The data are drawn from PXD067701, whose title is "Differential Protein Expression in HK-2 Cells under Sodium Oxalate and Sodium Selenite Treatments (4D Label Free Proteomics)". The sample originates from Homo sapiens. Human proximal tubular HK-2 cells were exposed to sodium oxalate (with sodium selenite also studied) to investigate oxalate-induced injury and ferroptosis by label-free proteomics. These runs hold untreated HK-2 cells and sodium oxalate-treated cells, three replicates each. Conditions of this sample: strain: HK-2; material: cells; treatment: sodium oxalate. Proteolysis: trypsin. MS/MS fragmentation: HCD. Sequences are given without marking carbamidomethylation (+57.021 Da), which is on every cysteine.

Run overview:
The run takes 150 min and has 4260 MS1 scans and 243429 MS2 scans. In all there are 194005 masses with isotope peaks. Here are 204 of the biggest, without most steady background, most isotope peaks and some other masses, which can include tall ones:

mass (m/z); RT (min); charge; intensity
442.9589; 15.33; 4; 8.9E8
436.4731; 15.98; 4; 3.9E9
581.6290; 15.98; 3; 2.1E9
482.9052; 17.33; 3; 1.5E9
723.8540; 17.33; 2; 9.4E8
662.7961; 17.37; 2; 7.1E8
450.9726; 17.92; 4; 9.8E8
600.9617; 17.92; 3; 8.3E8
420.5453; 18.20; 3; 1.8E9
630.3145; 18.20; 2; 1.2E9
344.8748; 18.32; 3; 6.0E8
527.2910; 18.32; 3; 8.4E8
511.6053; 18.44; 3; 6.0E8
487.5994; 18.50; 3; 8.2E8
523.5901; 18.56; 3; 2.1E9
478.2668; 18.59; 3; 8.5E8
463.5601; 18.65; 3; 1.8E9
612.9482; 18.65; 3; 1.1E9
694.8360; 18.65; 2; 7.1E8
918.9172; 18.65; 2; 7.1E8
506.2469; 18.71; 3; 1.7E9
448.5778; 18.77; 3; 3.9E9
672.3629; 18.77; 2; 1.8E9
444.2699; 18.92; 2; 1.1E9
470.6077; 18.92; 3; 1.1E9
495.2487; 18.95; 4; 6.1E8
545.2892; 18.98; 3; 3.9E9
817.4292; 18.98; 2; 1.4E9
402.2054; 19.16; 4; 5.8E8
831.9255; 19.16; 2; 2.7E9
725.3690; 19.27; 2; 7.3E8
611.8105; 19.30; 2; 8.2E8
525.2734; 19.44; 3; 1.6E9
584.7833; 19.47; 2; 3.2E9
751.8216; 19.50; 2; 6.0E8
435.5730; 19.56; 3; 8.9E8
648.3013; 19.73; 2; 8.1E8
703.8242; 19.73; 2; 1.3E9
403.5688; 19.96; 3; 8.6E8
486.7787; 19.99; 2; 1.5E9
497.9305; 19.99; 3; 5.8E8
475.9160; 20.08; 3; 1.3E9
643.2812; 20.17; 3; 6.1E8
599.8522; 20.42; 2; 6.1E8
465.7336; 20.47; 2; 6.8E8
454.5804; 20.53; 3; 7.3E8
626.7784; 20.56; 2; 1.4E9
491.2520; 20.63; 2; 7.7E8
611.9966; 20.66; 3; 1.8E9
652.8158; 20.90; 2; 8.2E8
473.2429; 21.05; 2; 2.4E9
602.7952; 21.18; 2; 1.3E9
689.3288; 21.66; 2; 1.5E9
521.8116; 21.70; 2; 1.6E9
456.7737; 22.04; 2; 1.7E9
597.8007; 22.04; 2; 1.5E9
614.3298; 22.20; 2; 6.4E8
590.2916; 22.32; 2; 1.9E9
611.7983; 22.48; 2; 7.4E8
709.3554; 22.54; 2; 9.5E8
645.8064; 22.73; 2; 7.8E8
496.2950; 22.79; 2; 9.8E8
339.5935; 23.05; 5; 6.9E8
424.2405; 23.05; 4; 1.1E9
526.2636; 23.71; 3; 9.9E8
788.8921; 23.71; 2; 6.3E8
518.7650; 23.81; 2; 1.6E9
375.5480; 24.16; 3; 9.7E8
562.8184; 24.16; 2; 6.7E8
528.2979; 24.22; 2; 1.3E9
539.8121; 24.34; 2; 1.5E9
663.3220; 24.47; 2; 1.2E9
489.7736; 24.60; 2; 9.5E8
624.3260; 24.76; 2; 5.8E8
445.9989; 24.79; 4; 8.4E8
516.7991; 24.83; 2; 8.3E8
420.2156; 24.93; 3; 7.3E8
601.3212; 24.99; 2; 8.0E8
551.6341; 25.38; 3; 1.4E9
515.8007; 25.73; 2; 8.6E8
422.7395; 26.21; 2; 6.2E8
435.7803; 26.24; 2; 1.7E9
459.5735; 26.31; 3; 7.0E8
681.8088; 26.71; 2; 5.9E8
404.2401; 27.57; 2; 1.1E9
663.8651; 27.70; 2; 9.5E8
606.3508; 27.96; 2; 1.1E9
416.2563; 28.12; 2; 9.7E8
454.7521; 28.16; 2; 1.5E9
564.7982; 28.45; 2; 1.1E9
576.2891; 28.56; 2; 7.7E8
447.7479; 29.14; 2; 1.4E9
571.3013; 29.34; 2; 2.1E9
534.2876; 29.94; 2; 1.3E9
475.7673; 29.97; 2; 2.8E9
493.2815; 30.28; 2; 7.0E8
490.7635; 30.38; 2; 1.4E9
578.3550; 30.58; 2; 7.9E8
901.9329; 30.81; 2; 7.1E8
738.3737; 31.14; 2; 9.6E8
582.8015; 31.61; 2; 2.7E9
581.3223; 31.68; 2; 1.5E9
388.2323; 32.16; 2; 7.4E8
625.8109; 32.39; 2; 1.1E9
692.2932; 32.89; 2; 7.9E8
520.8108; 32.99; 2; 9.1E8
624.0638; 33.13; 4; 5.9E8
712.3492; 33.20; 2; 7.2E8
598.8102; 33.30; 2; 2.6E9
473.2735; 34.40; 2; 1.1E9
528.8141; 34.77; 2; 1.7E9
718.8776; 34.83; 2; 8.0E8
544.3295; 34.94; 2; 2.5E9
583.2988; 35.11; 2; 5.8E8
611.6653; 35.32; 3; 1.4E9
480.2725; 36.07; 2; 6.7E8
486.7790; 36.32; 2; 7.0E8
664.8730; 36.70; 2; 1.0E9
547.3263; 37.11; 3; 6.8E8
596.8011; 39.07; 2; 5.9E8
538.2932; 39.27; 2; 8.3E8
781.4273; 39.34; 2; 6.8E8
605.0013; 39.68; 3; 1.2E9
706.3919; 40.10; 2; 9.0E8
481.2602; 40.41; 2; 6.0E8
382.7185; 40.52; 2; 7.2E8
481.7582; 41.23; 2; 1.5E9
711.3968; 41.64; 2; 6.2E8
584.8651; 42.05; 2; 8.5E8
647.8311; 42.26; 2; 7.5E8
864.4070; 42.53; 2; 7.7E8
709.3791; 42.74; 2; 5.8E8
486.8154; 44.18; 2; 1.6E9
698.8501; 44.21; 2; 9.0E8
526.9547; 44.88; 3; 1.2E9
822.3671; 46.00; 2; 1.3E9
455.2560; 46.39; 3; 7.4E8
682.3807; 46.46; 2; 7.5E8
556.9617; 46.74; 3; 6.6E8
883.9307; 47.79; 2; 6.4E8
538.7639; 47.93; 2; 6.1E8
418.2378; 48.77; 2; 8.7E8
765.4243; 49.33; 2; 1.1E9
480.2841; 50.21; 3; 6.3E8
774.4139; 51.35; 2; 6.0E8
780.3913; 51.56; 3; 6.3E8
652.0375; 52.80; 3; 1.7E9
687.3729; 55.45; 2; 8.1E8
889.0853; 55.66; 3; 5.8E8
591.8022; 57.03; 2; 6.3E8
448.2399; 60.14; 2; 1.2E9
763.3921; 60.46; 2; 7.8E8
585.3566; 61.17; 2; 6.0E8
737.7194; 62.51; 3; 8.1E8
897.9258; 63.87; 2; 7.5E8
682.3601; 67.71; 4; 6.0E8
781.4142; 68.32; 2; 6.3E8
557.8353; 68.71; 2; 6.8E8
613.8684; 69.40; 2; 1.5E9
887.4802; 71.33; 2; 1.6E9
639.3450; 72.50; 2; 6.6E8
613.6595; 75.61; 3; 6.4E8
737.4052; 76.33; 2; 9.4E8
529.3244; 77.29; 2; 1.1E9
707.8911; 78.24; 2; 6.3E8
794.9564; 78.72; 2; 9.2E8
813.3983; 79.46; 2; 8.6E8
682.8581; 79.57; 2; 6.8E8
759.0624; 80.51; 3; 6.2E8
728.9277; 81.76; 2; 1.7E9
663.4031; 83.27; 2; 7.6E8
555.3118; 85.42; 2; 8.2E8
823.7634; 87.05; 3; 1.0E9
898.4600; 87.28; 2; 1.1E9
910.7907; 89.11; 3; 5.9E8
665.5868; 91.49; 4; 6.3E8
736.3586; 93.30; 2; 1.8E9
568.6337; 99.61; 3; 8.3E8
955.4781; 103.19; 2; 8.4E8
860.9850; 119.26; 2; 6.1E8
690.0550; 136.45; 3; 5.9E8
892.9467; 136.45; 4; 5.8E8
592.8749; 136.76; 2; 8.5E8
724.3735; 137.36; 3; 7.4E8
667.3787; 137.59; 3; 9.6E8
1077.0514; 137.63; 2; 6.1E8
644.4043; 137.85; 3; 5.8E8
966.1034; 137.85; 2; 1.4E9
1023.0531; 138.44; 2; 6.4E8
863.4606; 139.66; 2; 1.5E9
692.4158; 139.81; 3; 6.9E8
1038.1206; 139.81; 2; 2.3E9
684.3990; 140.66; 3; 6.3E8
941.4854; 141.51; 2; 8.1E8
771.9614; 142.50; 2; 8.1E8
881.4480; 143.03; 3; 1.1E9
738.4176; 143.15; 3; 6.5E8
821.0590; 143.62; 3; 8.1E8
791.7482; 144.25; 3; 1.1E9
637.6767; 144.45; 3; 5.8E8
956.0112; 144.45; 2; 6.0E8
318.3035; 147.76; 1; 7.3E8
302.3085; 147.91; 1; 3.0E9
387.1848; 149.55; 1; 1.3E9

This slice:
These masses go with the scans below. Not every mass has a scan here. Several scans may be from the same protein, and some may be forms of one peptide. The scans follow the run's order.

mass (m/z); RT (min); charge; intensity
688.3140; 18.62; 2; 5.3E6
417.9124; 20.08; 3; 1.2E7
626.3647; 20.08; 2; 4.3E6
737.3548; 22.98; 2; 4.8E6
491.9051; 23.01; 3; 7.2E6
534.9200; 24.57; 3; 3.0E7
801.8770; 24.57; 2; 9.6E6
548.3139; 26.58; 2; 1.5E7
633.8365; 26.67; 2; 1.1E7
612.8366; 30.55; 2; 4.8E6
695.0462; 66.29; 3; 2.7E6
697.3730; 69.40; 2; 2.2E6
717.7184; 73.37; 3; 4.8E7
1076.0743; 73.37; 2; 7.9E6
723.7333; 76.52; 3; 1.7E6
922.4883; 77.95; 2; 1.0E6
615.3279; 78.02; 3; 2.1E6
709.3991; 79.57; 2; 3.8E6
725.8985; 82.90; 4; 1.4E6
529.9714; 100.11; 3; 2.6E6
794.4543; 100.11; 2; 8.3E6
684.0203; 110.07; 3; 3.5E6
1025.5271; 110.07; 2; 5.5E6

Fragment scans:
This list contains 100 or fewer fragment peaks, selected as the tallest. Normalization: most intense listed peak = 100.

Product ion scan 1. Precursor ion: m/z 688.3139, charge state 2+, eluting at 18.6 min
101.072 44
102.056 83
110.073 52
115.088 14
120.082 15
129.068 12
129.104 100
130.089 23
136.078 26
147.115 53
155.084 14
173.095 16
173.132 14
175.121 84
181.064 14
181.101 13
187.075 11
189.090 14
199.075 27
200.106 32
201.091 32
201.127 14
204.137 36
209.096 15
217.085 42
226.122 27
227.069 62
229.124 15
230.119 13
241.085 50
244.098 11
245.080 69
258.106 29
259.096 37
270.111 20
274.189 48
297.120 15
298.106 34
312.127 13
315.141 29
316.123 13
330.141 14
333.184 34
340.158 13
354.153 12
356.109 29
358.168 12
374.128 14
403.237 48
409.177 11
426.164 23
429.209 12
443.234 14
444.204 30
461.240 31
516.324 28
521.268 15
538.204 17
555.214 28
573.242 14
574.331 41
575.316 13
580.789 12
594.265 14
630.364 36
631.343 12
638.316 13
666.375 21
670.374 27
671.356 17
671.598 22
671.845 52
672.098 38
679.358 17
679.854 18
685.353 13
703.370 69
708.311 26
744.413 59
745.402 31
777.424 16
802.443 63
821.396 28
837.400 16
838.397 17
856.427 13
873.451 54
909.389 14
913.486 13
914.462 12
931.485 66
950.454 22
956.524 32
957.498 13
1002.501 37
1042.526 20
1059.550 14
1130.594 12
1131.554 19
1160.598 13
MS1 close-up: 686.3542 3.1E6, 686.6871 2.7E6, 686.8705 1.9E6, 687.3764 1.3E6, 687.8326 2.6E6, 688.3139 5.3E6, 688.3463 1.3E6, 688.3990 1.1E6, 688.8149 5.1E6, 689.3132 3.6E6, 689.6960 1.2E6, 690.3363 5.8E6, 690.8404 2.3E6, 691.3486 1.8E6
Marked peaks: y1 +R at 175.121, y2 +V at 274.189, y3 +E at 403.237, y4 +L at 516.324, y5 +N at 630.364, y6 +N at 744.413, y7 +E at 873.451, y8 +E at 1002.501, y9 +E at 1131.554, b2 +ED at 245.080, b3 +E at 374.128, y7-NH3 at 856.427, b2-H2O at 227.069, b3-H2O at 356.109, a1 at 102.056, a2 at 217.085
Likeliest peptide: EDEEENNLEVR
Match probability: 99%
Source protein: Dolichyl-diphosphooligosaccharide--protein glycosyltransferase subunit 1 (RPN1, P04843)

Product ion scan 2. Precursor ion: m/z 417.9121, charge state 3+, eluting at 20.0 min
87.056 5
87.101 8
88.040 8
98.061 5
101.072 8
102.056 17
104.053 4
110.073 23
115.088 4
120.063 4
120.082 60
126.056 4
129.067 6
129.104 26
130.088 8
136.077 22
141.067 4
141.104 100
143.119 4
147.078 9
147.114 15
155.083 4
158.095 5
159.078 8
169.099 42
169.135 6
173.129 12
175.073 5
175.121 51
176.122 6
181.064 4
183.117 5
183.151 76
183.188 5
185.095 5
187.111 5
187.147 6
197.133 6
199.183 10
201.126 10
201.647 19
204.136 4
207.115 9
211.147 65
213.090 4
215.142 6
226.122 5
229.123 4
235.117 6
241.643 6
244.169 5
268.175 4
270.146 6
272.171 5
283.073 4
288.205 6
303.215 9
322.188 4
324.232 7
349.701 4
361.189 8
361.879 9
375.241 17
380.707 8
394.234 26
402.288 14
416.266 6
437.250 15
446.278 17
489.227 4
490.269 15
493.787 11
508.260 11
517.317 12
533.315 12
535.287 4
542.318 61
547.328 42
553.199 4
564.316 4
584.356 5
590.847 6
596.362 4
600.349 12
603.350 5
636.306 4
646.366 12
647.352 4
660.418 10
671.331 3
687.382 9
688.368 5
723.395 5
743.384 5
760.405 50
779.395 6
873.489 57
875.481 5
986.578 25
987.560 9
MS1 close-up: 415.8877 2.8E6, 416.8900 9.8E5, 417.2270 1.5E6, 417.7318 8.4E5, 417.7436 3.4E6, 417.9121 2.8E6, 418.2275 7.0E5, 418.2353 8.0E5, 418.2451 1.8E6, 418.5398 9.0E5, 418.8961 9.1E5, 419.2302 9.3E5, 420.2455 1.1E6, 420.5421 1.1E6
Marked peaks: y1 +R at 175.121, y2 +K at 303.215, y3 +V at 402.288, y3++ at 201.647, y4 +D at 517.317, y5 +E at 646.366, y6 +N at 760.405, y6++ at 380.707, y7 +I at 873.489, y7++ at 437.250, y8 +L at 986.578, y8++ at 493.787, y9++ +P at 542.318, y9+++ at 361.879, y10++ +P at 590.847, y10+++ at 394.234, b2 +AP at 169.099, y1-NH3 at 158.095, y6-NH3 at 743.384, y9-H2O++ at 533.315, a2 at 141.104, PLI internal at 324.232, imm N at 87.056, imm D at 88.040, imm E at 102.056, y1 13C at 176.122
Likeliest peptide: APPLINEDVKR
Match probability: 99%
Source protein: Dolichyl-diphosphooligosaccharide--protein glycosyltransferase subunit 1 (RPN1, P04843)

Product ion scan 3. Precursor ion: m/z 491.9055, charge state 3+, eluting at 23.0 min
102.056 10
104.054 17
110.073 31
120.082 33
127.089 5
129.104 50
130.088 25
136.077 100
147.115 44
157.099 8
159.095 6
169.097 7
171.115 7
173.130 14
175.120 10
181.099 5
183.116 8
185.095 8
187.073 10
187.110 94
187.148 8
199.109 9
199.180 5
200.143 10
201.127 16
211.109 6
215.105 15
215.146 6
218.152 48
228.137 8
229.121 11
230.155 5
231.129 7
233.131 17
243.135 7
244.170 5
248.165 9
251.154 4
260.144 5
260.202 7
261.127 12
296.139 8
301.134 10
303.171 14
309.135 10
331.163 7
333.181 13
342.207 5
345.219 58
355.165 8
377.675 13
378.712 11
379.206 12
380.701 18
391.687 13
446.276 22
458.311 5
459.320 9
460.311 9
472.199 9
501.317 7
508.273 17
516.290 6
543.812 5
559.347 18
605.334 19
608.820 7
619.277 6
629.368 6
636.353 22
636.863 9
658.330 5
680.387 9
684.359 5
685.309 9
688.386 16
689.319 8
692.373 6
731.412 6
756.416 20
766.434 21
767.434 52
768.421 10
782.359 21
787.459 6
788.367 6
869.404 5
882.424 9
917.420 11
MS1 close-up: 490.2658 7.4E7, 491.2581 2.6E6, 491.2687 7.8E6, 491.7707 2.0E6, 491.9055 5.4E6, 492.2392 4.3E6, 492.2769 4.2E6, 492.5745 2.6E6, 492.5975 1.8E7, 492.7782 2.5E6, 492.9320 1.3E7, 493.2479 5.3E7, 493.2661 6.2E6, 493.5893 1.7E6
Marked peaks: y1 +K at 147.115, y2 +T at 248.165, y3 +P at 345.219, y4 +Y at 508.273, y5 +P at 605.334, y5++ at 303.171, y6 +S at 692.373, b3 +GNH at 309.135, b4 +Y at 472.199, b5 +F at 619.277, y1-H2O at 129.104, y1-NH3 at 130.088, y2-H2O at 230.155, b5-H2O++ at 301.134, imm H at 110.073, imm F at 120.082, imm Y at 136.077
Likeliest peptide: GNHYFYSPYPTK
Match probability: 99%
Source protein: Dolichyl-diphosphooligosaccharide--protein glycosyltransferase subunit 1 (RPN1, P04843)

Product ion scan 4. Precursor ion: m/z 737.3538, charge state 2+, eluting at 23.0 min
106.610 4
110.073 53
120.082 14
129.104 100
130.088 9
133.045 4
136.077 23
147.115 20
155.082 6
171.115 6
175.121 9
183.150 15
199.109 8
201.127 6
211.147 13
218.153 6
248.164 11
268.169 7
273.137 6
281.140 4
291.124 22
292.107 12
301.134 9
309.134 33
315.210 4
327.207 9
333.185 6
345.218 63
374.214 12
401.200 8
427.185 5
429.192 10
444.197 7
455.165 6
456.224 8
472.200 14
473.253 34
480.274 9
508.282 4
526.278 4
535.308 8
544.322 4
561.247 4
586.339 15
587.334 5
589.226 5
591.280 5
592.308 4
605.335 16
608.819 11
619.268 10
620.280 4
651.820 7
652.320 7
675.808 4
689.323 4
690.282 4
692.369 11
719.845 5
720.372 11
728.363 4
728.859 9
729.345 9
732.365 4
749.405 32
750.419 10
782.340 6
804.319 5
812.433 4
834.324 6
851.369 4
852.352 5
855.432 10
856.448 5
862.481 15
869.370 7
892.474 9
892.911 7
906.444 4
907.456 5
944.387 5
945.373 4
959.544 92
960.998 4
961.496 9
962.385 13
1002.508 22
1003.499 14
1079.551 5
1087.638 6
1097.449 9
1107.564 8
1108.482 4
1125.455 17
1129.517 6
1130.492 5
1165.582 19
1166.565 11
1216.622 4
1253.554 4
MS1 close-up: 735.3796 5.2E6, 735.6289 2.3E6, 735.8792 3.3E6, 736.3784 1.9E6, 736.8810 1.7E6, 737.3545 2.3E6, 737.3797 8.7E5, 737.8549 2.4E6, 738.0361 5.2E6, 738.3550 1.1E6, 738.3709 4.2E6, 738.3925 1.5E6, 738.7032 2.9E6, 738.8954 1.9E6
Same neutral mass as scan 3, in a different charge state and at about the same time. The peaks in common include that scan's b4, b5, y1, y2, y3, y4, y5 and y6.
Marked peaks: y1 +K at 147.115, y2 +T at 248.164, y3 +P at 345.218, y4 +Y at 508.282, y5 +P at 605.335, y6 +S at 692.369, y7 +Y at 855.432, y8 +F at 1002.508, y9 +Y at 1165.582, y10++ +H at 651.820, b3 +GNH at 309.134, b4 +Y at 472.200, b5 +F at 619.268, b6 +Y at 782.340, b7 +S at 869.370, y1-H2O at 129.104, y1-NH3 at 130.088, y3-H2O at 327.207, b3-H2O at 291.124, b3-NH3 at 292.107, b7-NH3 at 852.352, a3 at 281.140, imm H at 110.073, imm F at 120.082, imm Y at 136.077, y10++ 13C at 652.320
Likeliest peptide: GNHYFYSPYPTK
Match probability: 99%
Source protein: Dolichyl-diphosphooligosaccharide--protein glycosyltransferase subunit 1 (RPN1, P04843)

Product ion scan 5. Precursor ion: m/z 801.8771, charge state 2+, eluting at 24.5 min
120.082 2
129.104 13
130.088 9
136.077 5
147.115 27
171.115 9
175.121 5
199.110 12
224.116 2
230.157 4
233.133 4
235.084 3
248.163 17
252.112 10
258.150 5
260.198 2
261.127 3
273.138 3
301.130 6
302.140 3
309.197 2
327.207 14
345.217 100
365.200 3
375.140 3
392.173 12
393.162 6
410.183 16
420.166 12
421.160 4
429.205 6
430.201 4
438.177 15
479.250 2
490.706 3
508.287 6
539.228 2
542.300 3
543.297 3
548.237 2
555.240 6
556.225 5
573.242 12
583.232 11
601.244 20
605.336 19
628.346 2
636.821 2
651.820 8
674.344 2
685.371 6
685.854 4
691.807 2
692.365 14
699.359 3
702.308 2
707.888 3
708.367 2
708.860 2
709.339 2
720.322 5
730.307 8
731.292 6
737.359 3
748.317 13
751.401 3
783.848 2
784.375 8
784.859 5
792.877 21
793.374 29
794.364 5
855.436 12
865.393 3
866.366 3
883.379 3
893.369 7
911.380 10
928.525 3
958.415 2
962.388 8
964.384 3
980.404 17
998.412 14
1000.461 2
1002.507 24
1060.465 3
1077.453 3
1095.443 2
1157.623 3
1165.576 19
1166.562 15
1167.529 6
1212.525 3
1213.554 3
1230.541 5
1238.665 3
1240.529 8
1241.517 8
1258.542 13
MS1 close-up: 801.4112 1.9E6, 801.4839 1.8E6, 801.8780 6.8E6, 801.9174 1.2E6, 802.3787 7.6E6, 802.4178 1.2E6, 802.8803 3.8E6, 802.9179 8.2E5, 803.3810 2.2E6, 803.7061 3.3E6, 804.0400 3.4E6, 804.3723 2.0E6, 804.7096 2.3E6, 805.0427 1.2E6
Relative to scan 3, this peptide measures about 129.04 Da heavier. Recurring here: scan 3's y1, y2, y3, y5 and y6. Moved by the same mass: that scan's b3 to 438.177 (b4 here), b4 to 601.244 (b5 here), b5 to 748.317 (b6 here).
Marked peaks: y1 +K at 147.115, y2 +T at 248.163, y3 +P at 345.217, y4 +Y at 508.287, y5 +P at 605.336, y6 +S at 692.365, y7 +Y at 855.436, y8 +F at 1002.507, y9 +Y at 1165.576, y10++ +H at 651.820, y12++ +GN at 737.359, b4 at 438.177, b5 +Y at 601.244, b6 +F at 748.317, b7 +Y at 911.380, b8 +S at 998.412, b9++ +P at 548.237, b10 +Y at 1258.542, y1-H2O at 129.104, y1-NH3 at 130.088, y3-H2O at 327.207, b4-H2O at 420.166, b5-H2O at 583.232, b6-H2O at 730.307, b6-NH3 at 731.292, b7-H2O at 893.369, b8-H2O at 980.404, b8-H2O++ at 490.706, b9-H2O at 1077.453, b9-H2O++ at 539.228, b10-H2O at 1240.529, a4 at 410.183, a6 at 720.322, a7 at 883.379, a10 at 1230.541, PT-CO internal at 171.115, PT internal at 199.110, NH-CO internal at 224.116, PY-CO internal at 233.133, NH internal at 252.112, PY internal at 261.127, imm F at 120.082, imm Y at 136.077
Likeliest peptide: EGNHYFYSPYPTK
Match probability: 99%
Source protein: Dolichyl-diphosphooligosaccharide--protein glycosyltransferase subunit 1 (RPN1, P04843)

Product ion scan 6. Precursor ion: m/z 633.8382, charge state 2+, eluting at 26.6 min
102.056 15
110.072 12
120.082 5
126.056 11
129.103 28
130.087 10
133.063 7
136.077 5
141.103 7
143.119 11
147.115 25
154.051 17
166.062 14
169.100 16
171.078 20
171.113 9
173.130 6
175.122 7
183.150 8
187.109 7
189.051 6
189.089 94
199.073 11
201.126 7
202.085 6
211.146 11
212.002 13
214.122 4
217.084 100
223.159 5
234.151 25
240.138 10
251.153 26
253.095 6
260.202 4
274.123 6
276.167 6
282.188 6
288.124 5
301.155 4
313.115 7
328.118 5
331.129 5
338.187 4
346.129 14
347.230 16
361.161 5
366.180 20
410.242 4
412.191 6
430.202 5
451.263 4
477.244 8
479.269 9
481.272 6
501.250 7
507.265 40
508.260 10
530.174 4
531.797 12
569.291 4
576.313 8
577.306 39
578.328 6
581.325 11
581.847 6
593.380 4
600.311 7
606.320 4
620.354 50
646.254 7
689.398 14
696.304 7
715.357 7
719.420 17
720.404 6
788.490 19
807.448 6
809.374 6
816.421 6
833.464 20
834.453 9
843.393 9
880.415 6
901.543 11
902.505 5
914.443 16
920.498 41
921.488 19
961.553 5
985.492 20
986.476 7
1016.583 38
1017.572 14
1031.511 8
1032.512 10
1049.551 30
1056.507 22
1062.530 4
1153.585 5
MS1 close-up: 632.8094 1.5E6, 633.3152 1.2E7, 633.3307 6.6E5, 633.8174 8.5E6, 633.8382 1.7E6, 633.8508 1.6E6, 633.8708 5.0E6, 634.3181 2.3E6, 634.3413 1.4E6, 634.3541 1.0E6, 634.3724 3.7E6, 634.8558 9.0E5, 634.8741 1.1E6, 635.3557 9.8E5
Marked peaks: y1 +R at 175.122, y2 +Y at 338.187, y3 +Y at 501.250, y4 +V at 600.311, y5 +D at 715.357, y6 +Q at 843.393, y7 +A at 914.443, y8 +A at 985.492, y9 +A at 1056.507, y10 +P at 1153.585, b2 +LP at 211.146, b3 +A at 282.188, a2 at 183.150, imm Y at 136.077
Likeliest peptide: LPAAAQDVYYR
Match probability: 90%
Source protein: Dolichyl-diphosphooligosaccharide--protein glycosyltransferase subunit 1 (RPN1, P04843)

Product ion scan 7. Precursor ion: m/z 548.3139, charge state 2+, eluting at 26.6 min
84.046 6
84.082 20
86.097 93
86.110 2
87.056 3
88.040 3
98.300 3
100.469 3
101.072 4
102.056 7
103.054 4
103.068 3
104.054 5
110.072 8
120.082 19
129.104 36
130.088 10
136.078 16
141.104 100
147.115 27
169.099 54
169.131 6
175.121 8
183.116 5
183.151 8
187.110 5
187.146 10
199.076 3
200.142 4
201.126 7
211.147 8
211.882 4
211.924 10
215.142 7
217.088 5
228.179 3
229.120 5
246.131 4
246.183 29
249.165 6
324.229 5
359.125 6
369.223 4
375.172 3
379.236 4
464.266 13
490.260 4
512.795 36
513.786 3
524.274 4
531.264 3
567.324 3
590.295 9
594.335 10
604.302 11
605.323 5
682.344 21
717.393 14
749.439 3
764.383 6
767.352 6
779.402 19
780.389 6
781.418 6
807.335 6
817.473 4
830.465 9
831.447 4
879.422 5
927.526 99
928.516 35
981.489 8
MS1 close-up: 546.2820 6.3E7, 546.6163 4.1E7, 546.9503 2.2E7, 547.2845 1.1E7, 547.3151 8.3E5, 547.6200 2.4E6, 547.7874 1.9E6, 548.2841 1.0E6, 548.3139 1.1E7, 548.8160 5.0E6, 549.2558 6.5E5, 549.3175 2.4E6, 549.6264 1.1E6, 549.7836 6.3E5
Against scan 2, the neutral mass is about 156.10 Da lighter. Recurring here: scan 2's b2. Moved by the same mass: that scan's y2 to 147.115 (y1 here), y3 to 246.183 (y2 here), y5 to 490.260 (y4 here), y6 to 604.302 (y5 here), y8 to 830.465 (y7 here).
Marked peaks: y1 +K at 147.115, y2 +V at 246.183, y4 +ED at 490.260, y5 +N at 604.302, y7 +LI at 830.465, y8 +P at 927.526, y8++ at 464.266, y9++ +P at 512.795, b2 +AP at 169.099, b4 +PL at 379.236, y1-H2O at 129.104, y1-NH3 at 130.088, b7-H2O at 717.393, a2 at 141.104, PL-CO internal at 183.151, PL internal at 211.147, NED internal at 359.125, PLINE internal at 567.324, PLINED internal at 682.344, imm E-H2O at 84.046, imm K-NH3 at 84.082, imm L/I at 86.097, imm N at 87.056, imm D at 88.040, imm E at 102.056
Likeliest peptide: APPLINEDVK
Match probability: 99%
Source protein: Dolichyl-diphosphooligosaccharide--protein glycosyltransferase subunit 1 (RPN1, P04843)

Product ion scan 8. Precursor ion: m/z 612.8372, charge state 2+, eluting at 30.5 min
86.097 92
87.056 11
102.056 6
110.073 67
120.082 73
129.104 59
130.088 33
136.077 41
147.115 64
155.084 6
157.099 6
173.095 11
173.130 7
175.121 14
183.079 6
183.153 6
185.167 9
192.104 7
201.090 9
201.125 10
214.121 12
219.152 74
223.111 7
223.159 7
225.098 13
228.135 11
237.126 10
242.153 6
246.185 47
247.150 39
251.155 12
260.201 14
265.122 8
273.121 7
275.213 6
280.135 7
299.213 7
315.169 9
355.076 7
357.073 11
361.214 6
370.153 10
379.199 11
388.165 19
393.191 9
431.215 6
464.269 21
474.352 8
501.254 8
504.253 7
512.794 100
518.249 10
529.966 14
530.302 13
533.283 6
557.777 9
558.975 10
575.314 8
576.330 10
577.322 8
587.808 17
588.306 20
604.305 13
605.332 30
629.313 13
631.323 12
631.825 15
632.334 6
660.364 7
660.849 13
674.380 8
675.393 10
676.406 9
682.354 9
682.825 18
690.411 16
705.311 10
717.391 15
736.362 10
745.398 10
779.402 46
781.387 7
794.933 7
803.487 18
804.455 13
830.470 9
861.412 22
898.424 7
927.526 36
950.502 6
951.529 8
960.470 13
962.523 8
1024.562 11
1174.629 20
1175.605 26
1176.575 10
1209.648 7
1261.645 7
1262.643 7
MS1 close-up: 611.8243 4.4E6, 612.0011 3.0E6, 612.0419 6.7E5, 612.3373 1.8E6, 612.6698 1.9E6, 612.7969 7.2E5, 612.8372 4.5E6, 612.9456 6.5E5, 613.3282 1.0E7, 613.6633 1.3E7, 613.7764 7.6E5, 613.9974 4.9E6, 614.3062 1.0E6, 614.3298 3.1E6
Compared with scan 7, the neutral mass is about 129.05 Da heavier. Shared peaks include that scan's y1, y2, y5, y7, y8, y8++ and y9++.
Marked peaks: y1 +K at 147.115, y2 +V at 246.185, y3 +D at 361.214, y5 +NE at 604.305, y6 +I at 717.391, y7 +L at 830.470, y8 +P at 927.526, y8++ at 464.269, y9 +P at 1024.562, y9++ at 512.794, b2 +EA at 201.090, y1-H2O at 129.104, y1-NH3 at 130.088, b2-H2O at 183.079, b3-H2O at 280.135, a1 at 102.056, a2 at 173.095, PLINED internal at 682.354, imm L/I at 86.097, imm N at 87.056
Likeliest peptide: EAPPLINEDVK
Match probability: 99%
Source protein: Dolichyl-diphosphooligosaccharide--protein glycosyltransferase subunit 1 (RPN1, P04843)

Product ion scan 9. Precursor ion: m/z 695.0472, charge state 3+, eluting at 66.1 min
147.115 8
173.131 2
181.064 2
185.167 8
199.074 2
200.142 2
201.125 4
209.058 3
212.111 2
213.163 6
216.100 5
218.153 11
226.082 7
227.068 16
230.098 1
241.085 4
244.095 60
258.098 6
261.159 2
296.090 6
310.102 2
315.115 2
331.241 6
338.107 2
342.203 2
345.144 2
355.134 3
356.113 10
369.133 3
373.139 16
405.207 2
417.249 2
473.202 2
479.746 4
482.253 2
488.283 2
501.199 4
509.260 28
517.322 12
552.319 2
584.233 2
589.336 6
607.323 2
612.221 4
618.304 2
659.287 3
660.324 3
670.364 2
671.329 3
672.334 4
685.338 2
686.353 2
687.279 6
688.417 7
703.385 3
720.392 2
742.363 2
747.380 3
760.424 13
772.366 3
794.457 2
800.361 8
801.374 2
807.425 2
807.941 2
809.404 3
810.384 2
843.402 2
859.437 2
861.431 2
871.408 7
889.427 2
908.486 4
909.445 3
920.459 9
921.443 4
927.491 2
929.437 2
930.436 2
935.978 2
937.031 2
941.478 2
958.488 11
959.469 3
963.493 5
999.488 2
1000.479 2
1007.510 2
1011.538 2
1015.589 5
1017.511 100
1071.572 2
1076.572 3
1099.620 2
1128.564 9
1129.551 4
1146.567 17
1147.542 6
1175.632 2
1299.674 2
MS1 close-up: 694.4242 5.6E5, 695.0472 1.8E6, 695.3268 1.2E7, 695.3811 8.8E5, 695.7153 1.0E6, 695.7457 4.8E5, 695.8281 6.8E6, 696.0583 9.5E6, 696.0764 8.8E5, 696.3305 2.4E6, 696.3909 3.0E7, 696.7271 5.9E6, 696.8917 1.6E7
Marked peaks: y1 +K at 147.115, y2 +N at 261.159, y5 +YTF at 672.334, y6 +H at 809.404, y6++ at 405.207, y13++ at 807.425, y15++ +EQ at 935.978, b2 +LV at 213.163, b3 +E at 342.203, b5 +QH at 607.323, b6 +I at 720.392, b8 +QD at 963.493, b8++ at 482.253, b9 +I at 1076.572, b10 +V at 1175.632, b6-NH3 at 703.385, a2 at 185.167
Likeliest peptide: LVEQHIQDIVVHYTFNK
Match probability: 90%
Source protein: Dolichyl-diphosphooligosaccharide--protein glycosyltransferase subunit 1 (RPN1, P04843)

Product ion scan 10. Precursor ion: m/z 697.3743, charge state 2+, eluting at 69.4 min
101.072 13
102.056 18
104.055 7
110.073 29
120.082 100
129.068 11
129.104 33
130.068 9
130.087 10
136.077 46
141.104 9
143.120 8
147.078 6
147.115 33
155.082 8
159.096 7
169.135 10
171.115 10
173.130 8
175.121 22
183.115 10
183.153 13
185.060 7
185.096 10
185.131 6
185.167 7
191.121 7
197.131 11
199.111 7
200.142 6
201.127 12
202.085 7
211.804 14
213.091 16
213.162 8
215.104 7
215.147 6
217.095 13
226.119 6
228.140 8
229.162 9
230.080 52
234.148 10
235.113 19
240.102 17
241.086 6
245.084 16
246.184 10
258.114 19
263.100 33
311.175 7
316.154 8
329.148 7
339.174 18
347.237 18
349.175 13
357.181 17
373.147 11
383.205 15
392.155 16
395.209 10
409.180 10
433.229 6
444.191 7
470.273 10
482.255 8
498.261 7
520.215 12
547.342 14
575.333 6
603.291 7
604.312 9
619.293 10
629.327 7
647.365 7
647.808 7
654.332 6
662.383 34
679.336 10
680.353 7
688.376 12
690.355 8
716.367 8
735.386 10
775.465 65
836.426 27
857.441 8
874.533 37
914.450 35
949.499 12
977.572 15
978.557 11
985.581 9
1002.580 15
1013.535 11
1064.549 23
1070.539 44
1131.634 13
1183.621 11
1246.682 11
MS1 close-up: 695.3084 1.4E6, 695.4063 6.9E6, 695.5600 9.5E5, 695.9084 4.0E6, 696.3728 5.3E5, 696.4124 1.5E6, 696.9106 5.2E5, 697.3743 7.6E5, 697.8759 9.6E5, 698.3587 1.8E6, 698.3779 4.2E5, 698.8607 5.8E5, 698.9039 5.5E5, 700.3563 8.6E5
Marked peaks: y1 +K at 147.115, y2 +V at 246.184, y3 +T at 347.237, y5 +SL at 547.342, y6 +D at 662.383, y7 +I at 775.465, y8 +V at 874.533, y9 +Q at 1002.580, y10 +E at 1131.634, y11 +D at 1246.682, b2 +FD at 263.100, b3 +E at 392.155, b4 +Q at 520.215, y1-H2O at 129.104, y1-NH3 at 130.087, y9-NH3 at 985.581, a2 at 235.113, precursor-H2O++ at 688.376, IDS internal at 316.154, EQV internal at 357.181, imm Q at 101.072, imm E at 102.056, imm F at 120.082
Likeliest peptide: FDEQVIDSLTVK
Match probability: 99%
Source protein: Dolichyl-diphosphooligosaccharide--protein glycosyltransferase subunit 1 (RPN1, P04843)

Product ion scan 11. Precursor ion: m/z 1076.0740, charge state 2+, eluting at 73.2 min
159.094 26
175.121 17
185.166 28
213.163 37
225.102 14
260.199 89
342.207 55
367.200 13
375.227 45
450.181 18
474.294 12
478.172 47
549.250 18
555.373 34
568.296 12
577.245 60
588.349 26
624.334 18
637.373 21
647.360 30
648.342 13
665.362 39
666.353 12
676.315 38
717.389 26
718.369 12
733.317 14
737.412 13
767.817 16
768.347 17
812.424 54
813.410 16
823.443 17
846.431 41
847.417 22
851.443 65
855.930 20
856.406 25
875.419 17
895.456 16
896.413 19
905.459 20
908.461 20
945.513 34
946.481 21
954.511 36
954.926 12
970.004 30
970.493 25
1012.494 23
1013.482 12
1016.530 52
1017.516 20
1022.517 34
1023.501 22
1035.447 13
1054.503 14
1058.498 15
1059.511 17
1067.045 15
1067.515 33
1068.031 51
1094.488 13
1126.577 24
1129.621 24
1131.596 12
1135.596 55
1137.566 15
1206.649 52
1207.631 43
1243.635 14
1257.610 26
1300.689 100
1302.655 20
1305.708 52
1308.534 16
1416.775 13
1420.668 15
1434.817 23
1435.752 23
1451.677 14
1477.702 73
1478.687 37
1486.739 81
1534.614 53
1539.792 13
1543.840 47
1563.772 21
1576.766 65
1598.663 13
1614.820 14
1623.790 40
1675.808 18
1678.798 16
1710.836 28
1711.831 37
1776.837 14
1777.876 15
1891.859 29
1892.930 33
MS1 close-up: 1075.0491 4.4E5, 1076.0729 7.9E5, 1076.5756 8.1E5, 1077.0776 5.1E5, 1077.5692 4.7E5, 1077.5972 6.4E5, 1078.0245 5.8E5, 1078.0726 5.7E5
Marked peaks: y2 +LK at 260.199, y3 +D at 375.227, y4 +V at 474.294, y5 +N at 588.349, y6 +E at 717.389, y7 +E at 846.431, y9 +AV at 1016.530, y10 +I at 1129.621, y11 +N at 1243.635, y12 +G at 1300.689, y13 +W at 1486.739, y14 +H at 1623.790, y14++ at 812.424, y15 +S at 1710.836, y15++ at 855.930, y16++ +V at 905.459, y17++ +E at 970.004, b2 +VI at 213.163, b3 +E at 342.207, b6 +VSH at 665.362, b7 +W at 851.443, b8 +G at 908.461, b9 +N at 1022.517, b10 +I at 1135.596, b10++ at 568.296, b11 +A at 1206.649, b12 +V at 1305.708, b14 +EE at 1563.772, b17++ +NVD at 946.481, y15-NH3++ at 847.417, y18-H2O++ at 1017.516, b6-H2O at 647.360, a2 at 185.166, a6 at 637.373, precursor-H2O++ at 1067.045, SH internal at 225.102, imm W at 159.094, y15 13C at 1711.831
Likeliest peptide: VIEVSHWGNIAVEENVDLK
Match probability: 99%
Source protein: Dolichyl-diphosphooligosaccharide--protein glycosyltransferase subunit 1 (RPN1, P04843)

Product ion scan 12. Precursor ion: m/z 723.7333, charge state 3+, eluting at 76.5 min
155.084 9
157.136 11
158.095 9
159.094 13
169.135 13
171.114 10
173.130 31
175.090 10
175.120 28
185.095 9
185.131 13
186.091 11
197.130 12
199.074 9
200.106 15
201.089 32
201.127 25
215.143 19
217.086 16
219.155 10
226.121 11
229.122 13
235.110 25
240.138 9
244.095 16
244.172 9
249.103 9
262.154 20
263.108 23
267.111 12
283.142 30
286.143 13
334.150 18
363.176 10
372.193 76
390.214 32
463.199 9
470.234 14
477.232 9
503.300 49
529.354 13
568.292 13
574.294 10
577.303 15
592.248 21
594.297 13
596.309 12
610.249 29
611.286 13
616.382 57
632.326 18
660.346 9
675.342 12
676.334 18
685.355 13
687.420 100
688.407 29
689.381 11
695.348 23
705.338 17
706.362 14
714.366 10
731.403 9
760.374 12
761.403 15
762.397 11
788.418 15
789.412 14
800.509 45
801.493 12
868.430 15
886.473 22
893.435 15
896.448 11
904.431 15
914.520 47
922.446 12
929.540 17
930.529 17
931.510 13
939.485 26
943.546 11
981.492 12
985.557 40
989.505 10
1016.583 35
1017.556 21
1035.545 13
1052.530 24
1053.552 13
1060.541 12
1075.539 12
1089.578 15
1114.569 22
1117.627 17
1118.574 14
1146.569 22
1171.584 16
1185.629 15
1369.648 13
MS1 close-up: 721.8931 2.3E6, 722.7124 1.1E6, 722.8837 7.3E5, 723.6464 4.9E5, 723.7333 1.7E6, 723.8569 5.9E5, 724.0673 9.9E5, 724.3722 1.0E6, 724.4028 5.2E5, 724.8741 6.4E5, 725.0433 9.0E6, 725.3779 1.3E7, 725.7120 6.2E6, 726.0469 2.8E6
Marked peaks: y1 +R at 175.120, y2 +S at 262.154, y3 +Q at 390.214, y4 +L at 503.300, y5 +L at 616.382, y6 +A at 687.420, y7 +I at 800.509, y8 +E at 929.540, y9 +S at 1016.583, y10 +T at 1117.627, b2 +SL at 201.127, b7 at 868.430, b8++ +A at 470.234, b9 +L at 1052.530, b10++ +T at 577.303, b12 +SE at 1369.648, y1-NH3 at 158.095, y3-H2O at 372.193, b8-NH3 at 922.446, b10-H2O++ at 568.292, b12-H2O++ at 676.334, b18-NH3++ at 989.505, a2 at 173.130
Likeliest peptide: SLETEHK(+43.01)ALTSEIALLQSR
Match probability: 80%
Close rivals: (+43.01)-SLETEHKALTSEIALLQSR 5%
Source protein: Dolichyl-diphosphooligosaccharide--protein glycosyltransferase subunit 1 (RPN1, P04843)

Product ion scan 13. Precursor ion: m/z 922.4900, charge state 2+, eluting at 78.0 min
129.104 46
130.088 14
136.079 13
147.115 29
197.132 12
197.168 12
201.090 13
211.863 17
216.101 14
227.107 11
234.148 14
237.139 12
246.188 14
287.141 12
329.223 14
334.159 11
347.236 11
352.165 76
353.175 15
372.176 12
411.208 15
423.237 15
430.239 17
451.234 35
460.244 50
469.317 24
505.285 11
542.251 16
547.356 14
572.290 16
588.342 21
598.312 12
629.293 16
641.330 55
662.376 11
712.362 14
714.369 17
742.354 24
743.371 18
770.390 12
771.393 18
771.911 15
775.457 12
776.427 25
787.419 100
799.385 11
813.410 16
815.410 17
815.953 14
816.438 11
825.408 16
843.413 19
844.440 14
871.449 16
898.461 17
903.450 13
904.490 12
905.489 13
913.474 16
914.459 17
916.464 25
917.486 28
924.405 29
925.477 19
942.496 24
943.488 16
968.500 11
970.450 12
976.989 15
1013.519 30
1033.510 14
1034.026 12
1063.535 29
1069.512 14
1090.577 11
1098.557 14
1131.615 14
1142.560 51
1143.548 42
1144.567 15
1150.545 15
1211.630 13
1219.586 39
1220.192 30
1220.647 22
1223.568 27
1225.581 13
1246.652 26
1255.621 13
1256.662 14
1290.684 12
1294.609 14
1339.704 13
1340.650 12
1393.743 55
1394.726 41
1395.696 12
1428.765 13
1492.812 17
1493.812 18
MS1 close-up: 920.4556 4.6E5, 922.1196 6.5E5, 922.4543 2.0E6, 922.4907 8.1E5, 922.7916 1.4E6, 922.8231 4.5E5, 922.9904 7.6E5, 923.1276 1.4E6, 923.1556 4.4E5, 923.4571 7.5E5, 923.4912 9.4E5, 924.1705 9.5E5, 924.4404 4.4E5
Relative to scan 10, the neutral mass is about 450.23 Da heavier. Shared peaks include that scan's y1, y2, y3, y5, y6, y7 and y10. Moved by the same mass: scan 10's b4 to 970.450 (b8 here).
Marked peaks: y1 +K at 147.115, y2 +V at 246.188, y3 +T at 347.236, y5 +SL at 547.356, y6 +D at 662.376, y7 +I at 775.457, y10 +EQV at 1131.615, y11 +D at 1246.652, y12 +F at 1393.743, y13 +V at 1492.812, b3 +VDH at 352.165, b4 +V at 451.234, b5 +F at 598.312, b8 +DEQ at 970.450, b9 +V at 1069.512, y1-H2O at 129.104, y1-NH3 at 130.088, y3-H2O at 329.223, b3-H2O at 334.159, a4 at 423.237, precursor-H2O++ at 913.474, y13 13C at 1493.812
Likeliest peptide: VDHVFDEQVIDSLTVK
Match probability: 99%
Source protein: Dolichyl-diphosphooligosaccharide--protein glycosyltransferase subunit 1 (RPN1, P04843)

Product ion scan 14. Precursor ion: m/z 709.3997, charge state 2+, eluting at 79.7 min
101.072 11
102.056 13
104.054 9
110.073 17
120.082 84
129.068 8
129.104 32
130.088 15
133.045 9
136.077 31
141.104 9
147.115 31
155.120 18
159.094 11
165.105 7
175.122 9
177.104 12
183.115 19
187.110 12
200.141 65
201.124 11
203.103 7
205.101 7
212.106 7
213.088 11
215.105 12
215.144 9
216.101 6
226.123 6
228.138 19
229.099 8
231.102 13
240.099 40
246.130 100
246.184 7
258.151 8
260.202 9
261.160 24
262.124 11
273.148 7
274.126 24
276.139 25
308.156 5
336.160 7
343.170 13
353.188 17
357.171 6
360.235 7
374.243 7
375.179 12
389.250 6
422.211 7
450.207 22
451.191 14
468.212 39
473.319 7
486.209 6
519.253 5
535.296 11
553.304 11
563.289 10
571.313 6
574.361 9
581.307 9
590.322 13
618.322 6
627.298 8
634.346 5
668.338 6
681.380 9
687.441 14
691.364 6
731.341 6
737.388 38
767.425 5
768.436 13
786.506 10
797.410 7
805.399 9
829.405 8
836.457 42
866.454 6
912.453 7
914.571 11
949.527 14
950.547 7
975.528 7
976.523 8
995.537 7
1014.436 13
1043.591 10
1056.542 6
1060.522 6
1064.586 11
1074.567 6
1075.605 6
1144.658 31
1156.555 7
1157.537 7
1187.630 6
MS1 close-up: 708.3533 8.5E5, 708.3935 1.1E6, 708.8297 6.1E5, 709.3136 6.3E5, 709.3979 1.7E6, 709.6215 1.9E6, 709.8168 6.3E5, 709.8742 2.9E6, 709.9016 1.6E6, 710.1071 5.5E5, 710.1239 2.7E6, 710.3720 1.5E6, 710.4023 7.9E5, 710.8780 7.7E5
Marked peaks: y1 +K at 147.115, y2 +N at 261.160, y5 +TLV at 574.361, y6 +L at 687.441, y7 +V at 786.506, y8 +Q at 914.571, y9 +E at 1043.591, y10 +T at 1144.658, b2 +CI at 274.126, b6 at 731.341, y1-H2O at 129.104, y1-NH3 at 130.088, b4-H2O at 486.209, a1 at 133.045, a2 at 246.130, imm Q at 101.072, imm E at 102.056
Likeliest peptide: CITEQVLTLVNK
Match probability: 99%
Source protein: Dolichyl-diphosphooligosaccharide--protein glycosyltransferase subunit 1 (RPN1, P04843)

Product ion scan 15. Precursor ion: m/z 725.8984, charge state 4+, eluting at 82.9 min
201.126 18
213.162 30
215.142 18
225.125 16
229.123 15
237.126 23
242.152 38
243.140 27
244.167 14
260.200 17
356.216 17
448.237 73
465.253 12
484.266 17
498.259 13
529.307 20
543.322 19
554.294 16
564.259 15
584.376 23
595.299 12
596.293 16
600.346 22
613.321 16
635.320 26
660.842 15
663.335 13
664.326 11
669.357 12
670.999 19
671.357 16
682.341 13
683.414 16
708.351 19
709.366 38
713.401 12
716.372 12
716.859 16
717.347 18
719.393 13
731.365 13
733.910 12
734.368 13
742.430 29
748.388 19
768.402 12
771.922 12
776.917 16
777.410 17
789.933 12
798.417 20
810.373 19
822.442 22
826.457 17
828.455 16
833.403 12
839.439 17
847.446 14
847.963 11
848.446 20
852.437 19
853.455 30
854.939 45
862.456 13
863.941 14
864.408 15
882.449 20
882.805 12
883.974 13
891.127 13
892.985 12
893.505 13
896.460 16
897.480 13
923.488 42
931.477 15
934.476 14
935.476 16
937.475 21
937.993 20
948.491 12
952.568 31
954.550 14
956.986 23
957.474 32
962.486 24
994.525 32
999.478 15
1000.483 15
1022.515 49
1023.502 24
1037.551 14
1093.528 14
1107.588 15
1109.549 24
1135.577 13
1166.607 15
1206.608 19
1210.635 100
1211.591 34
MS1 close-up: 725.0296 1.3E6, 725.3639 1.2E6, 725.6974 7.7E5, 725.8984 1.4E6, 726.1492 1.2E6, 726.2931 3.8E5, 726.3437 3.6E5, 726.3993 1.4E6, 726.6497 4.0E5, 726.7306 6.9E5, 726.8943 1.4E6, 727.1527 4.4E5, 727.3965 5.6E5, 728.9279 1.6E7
Marked peaks: y2 +LK at 260.200, y5++ +GAV at 244.167, y13++ at 733.910, y14++ +E at 798.417, y15++ +V at 847.963, y25+++ at 934.476, b2 +VI at 213.162, b9 at 1022.515, b10 +I at 1135.577, b11 +A at 1206.608, y15-NH3++ at 839.439, b11-NH3++ at 595.299, b13-NH3++ at 709.366, b17-H2O++ at 937.475
Likeliest peptide: VIEVSHWGNIAVEENVDLK(+43.01)HTGAVLK
Match probability: 15%
Close rivals: VIEVSHWGNIAVEENVDLKHTGAVLK(+43.01) 15%
Source protein: Dolichyl-diphosphooligosaccharide--protein glycosyltransferase subunit 1 (RPN1, P04843), if the peptide is right

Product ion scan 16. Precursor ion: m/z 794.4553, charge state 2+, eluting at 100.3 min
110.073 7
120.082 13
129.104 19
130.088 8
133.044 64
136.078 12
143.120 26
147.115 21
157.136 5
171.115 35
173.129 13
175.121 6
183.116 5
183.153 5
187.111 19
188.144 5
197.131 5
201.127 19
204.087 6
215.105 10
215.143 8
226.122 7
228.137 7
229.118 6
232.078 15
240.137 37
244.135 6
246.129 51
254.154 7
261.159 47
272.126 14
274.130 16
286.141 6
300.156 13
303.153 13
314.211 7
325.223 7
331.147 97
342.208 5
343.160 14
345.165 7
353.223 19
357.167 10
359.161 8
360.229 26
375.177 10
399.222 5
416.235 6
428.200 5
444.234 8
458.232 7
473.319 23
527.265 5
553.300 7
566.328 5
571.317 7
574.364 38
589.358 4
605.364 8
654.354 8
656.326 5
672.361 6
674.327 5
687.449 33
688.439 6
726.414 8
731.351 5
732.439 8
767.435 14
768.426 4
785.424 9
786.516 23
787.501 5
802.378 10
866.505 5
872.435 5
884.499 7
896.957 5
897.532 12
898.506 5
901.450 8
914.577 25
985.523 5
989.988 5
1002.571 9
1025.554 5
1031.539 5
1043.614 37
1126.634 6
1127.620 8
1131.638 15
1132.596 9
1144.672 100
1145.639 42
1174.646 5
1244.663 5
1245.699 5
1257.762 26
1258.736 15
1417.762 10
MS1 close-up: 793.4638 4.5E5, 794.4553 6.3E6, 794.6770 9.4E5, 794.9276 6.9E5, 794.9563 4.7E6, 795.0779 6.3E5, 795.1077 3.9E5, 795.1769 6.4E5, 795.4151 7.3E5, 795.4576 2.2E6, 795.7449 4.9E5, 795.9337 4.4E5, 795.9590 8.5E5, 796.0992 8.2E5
Relative to scan 14, this peptide measures about 170.11 Da heavier. Recurring here: that scan's y1, y2, y5, y6, y7, y8, y9 and y10. Shifted by that mass: scan 14's b2 to 444.234 (b4 here), b6 to 901.450 (b8 here).
Marked peaks: y1 +K at 147.115, y2 +N at 261.159, y3 +V at 360.229, y4 +L at 473.319, y5 +T at 574.364, y6 +L at 687.449, y7 +V at 786.516, y8 +Q at 914.577, y9 +E at 1043.614, y10 +T at 1144.672, y11 +I at 1257.762, b2 +VA at 171.115, b3 +C at 331.147, b4 +I at 444.234, b6 +TE at 674.327, b7 +Q at 802.378, b8 +V at 901.450, y1-H2O at 129.104, y1-NH3 at 130.088, y2-NH3 at 244.135, b5-H2O at 527.265, a2 at 143.120, a3 at 303.153, a4 at 416.235, IT-H2O internal at 197.131, IT internal at 215.143, QV internal at 228.137, AC internal at 232.078, VLT internal at 314.211, ACI internal at 345.165, TEQ internal at 359.161, CIT internal at 375.177, TEQV internal at 458.232, imm C(cam) at 133.044
Likeliest peptide: VACITEQVLTLVNK
Match probability: 99%
Source protein: Dolichyl-diphosphooligosaccharide--protein glycosyltransferase subunit 1 (RPN1, P04843)

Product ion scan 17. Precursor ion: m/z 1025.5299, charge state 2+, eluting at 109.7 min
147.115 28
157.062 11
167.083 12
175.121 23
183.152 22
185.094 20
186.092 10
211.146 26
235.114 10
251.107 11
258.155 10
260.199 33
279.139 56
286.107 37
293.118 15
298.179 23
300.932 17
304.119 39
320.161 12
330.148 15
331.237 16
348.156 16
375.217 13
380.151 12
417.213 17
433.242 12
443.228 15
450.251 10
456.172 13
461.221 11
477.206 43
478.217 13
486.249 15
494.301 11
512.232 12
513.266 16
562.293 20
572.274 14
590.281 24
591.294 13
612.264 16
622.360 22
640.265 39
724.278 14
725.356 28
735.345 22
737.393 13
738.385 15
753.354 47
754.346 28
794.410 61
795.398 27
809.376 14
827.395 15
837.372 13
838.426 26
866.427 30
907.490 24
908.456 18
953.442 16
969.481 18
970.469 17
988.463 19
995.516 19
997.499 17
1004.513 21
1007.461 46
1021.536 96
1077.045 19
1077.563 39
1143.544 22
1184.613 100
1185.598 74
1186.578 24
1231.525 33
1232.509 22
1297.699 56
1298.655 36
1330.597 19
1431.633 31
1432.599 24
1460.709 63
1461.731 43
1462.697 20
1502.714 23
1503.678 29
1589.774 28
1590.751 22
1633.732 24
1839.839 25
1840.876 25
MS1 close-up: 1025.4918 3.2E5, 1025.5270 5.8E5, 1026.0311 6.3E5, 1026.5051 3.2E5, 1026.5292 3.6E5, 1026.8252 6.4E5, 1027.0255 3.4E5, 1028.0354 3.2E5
Marked peaks: y1 +K at 147.115, y2 +L at 260.199, y3 +A at 331.237, y4 +Y at 494.301, y5 +Q at 622.360, y6 +D at 737.393, y7 +G at 794.410, y8 +L at 907.490, y9 +N at 1021.536, y10 +Y at 1184.613, y11 +L at 1297.699, y13 +EY at 1589.774, y13++ at 795.398, b2 +LP at 211.146, b3 +S at 298.179, b5 +YE at 590.281, b6 +Y at 753.354, b7 +L at 866.427, b9 +YN at 1143.544, y9-NH3 at 1004.513, b4-H2O at 443.228, b5-H2O at 572.274, b6-H2O at 735.345, a2 at 183.152, a5 at 562.293, a6 at 725.356, PSY-H2O internal at 330.148, PSY internal at 348.156, SYE internal at 380.151, PSYEY internal at 640.265
Likeliest peptide: LPSYEYLYNLGDQYALK
Match probability: 99%
Source protein: Dolichyl-diphosphooligosaccharide--protein glycosyltransferase subunit 1 (RPN1, P04843)

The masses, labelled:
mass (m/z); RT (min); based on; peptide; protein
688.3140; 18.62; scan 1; EDEEENNLEVR; RPN1
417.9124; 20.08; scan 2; APPLINEDVKR; RPN1
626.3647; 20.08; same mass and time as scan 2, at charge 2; APPLINEDVKR; RPN1
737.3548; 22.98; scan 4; GNHYFYSPYPTK; RPN1
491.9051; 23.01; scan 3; GNHYFYSPYPTK; RPN1
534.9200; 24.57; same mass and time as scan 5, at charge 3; EGNHYFYSPYPTK; RPN1
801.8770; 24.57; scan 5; EGNHYFYSPYPTK; RPN1
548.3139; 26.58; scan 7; APPLINEDVK; RPN1
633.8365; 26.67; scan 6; LPAAAQDVYYR; RPN1
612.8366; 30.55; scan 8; EAPPLINEDVK; RPN1
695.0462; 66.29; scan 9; LVEQHIQDIVVHYTFNK; RPN1
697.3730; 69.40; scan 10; FDEQVIDSLTVK; RPN1
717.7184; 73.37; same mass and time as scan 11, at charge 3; VIEVSHWGNIAVEENVDLK; RPN1
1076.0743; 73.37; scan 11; VIEVSHWGNIAVEENVDLK; RPN1
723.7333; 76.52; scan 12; SLETEHK(+43.01)ALTSEIALLQSR (site uncertain); RPN1
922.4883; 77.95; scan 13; VDHVFDEQVIDSLTVK; RPN1
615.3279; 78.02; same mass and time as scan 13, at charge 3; VDHVFDEQVIDSLTVK; RPN1
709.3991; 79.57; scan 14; CITEQVLTLVNK; RPN1
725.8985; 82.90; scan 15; VIEVSHWGNIAVEENVDLK(+43.01)HTGAVLK (only a guess); RPN1, if the peptide is right
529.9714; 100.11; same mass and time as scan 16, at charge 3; VACITEQVLTLVNK; RPN1
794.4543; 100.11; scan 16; VACITEQVLTLVNK; RPN1
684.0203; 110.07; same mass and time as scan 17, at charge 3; LPSYEYLYNLGDQYALK; RPN1
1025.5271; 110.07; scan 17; LPSYEYLYNLGDQYALK; RPN1

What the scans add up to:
- Scans 1, 2, 3, 4, 5, 6, 7, 8, 9, 10, 11, 12, 13, 14, 16 and 17: 15 peptides of Dolichyl-diphosphooligosaccharide--protein glycosyltransferase subunit 1 (RPN1, P04843). These scans cover residues 27-38, 91-101, 157-169, 233-251, 284-294, 336-352, 356-371, 416-432, 475-488 and 518-536 of its 607 residues. Scan 15 may belong here too.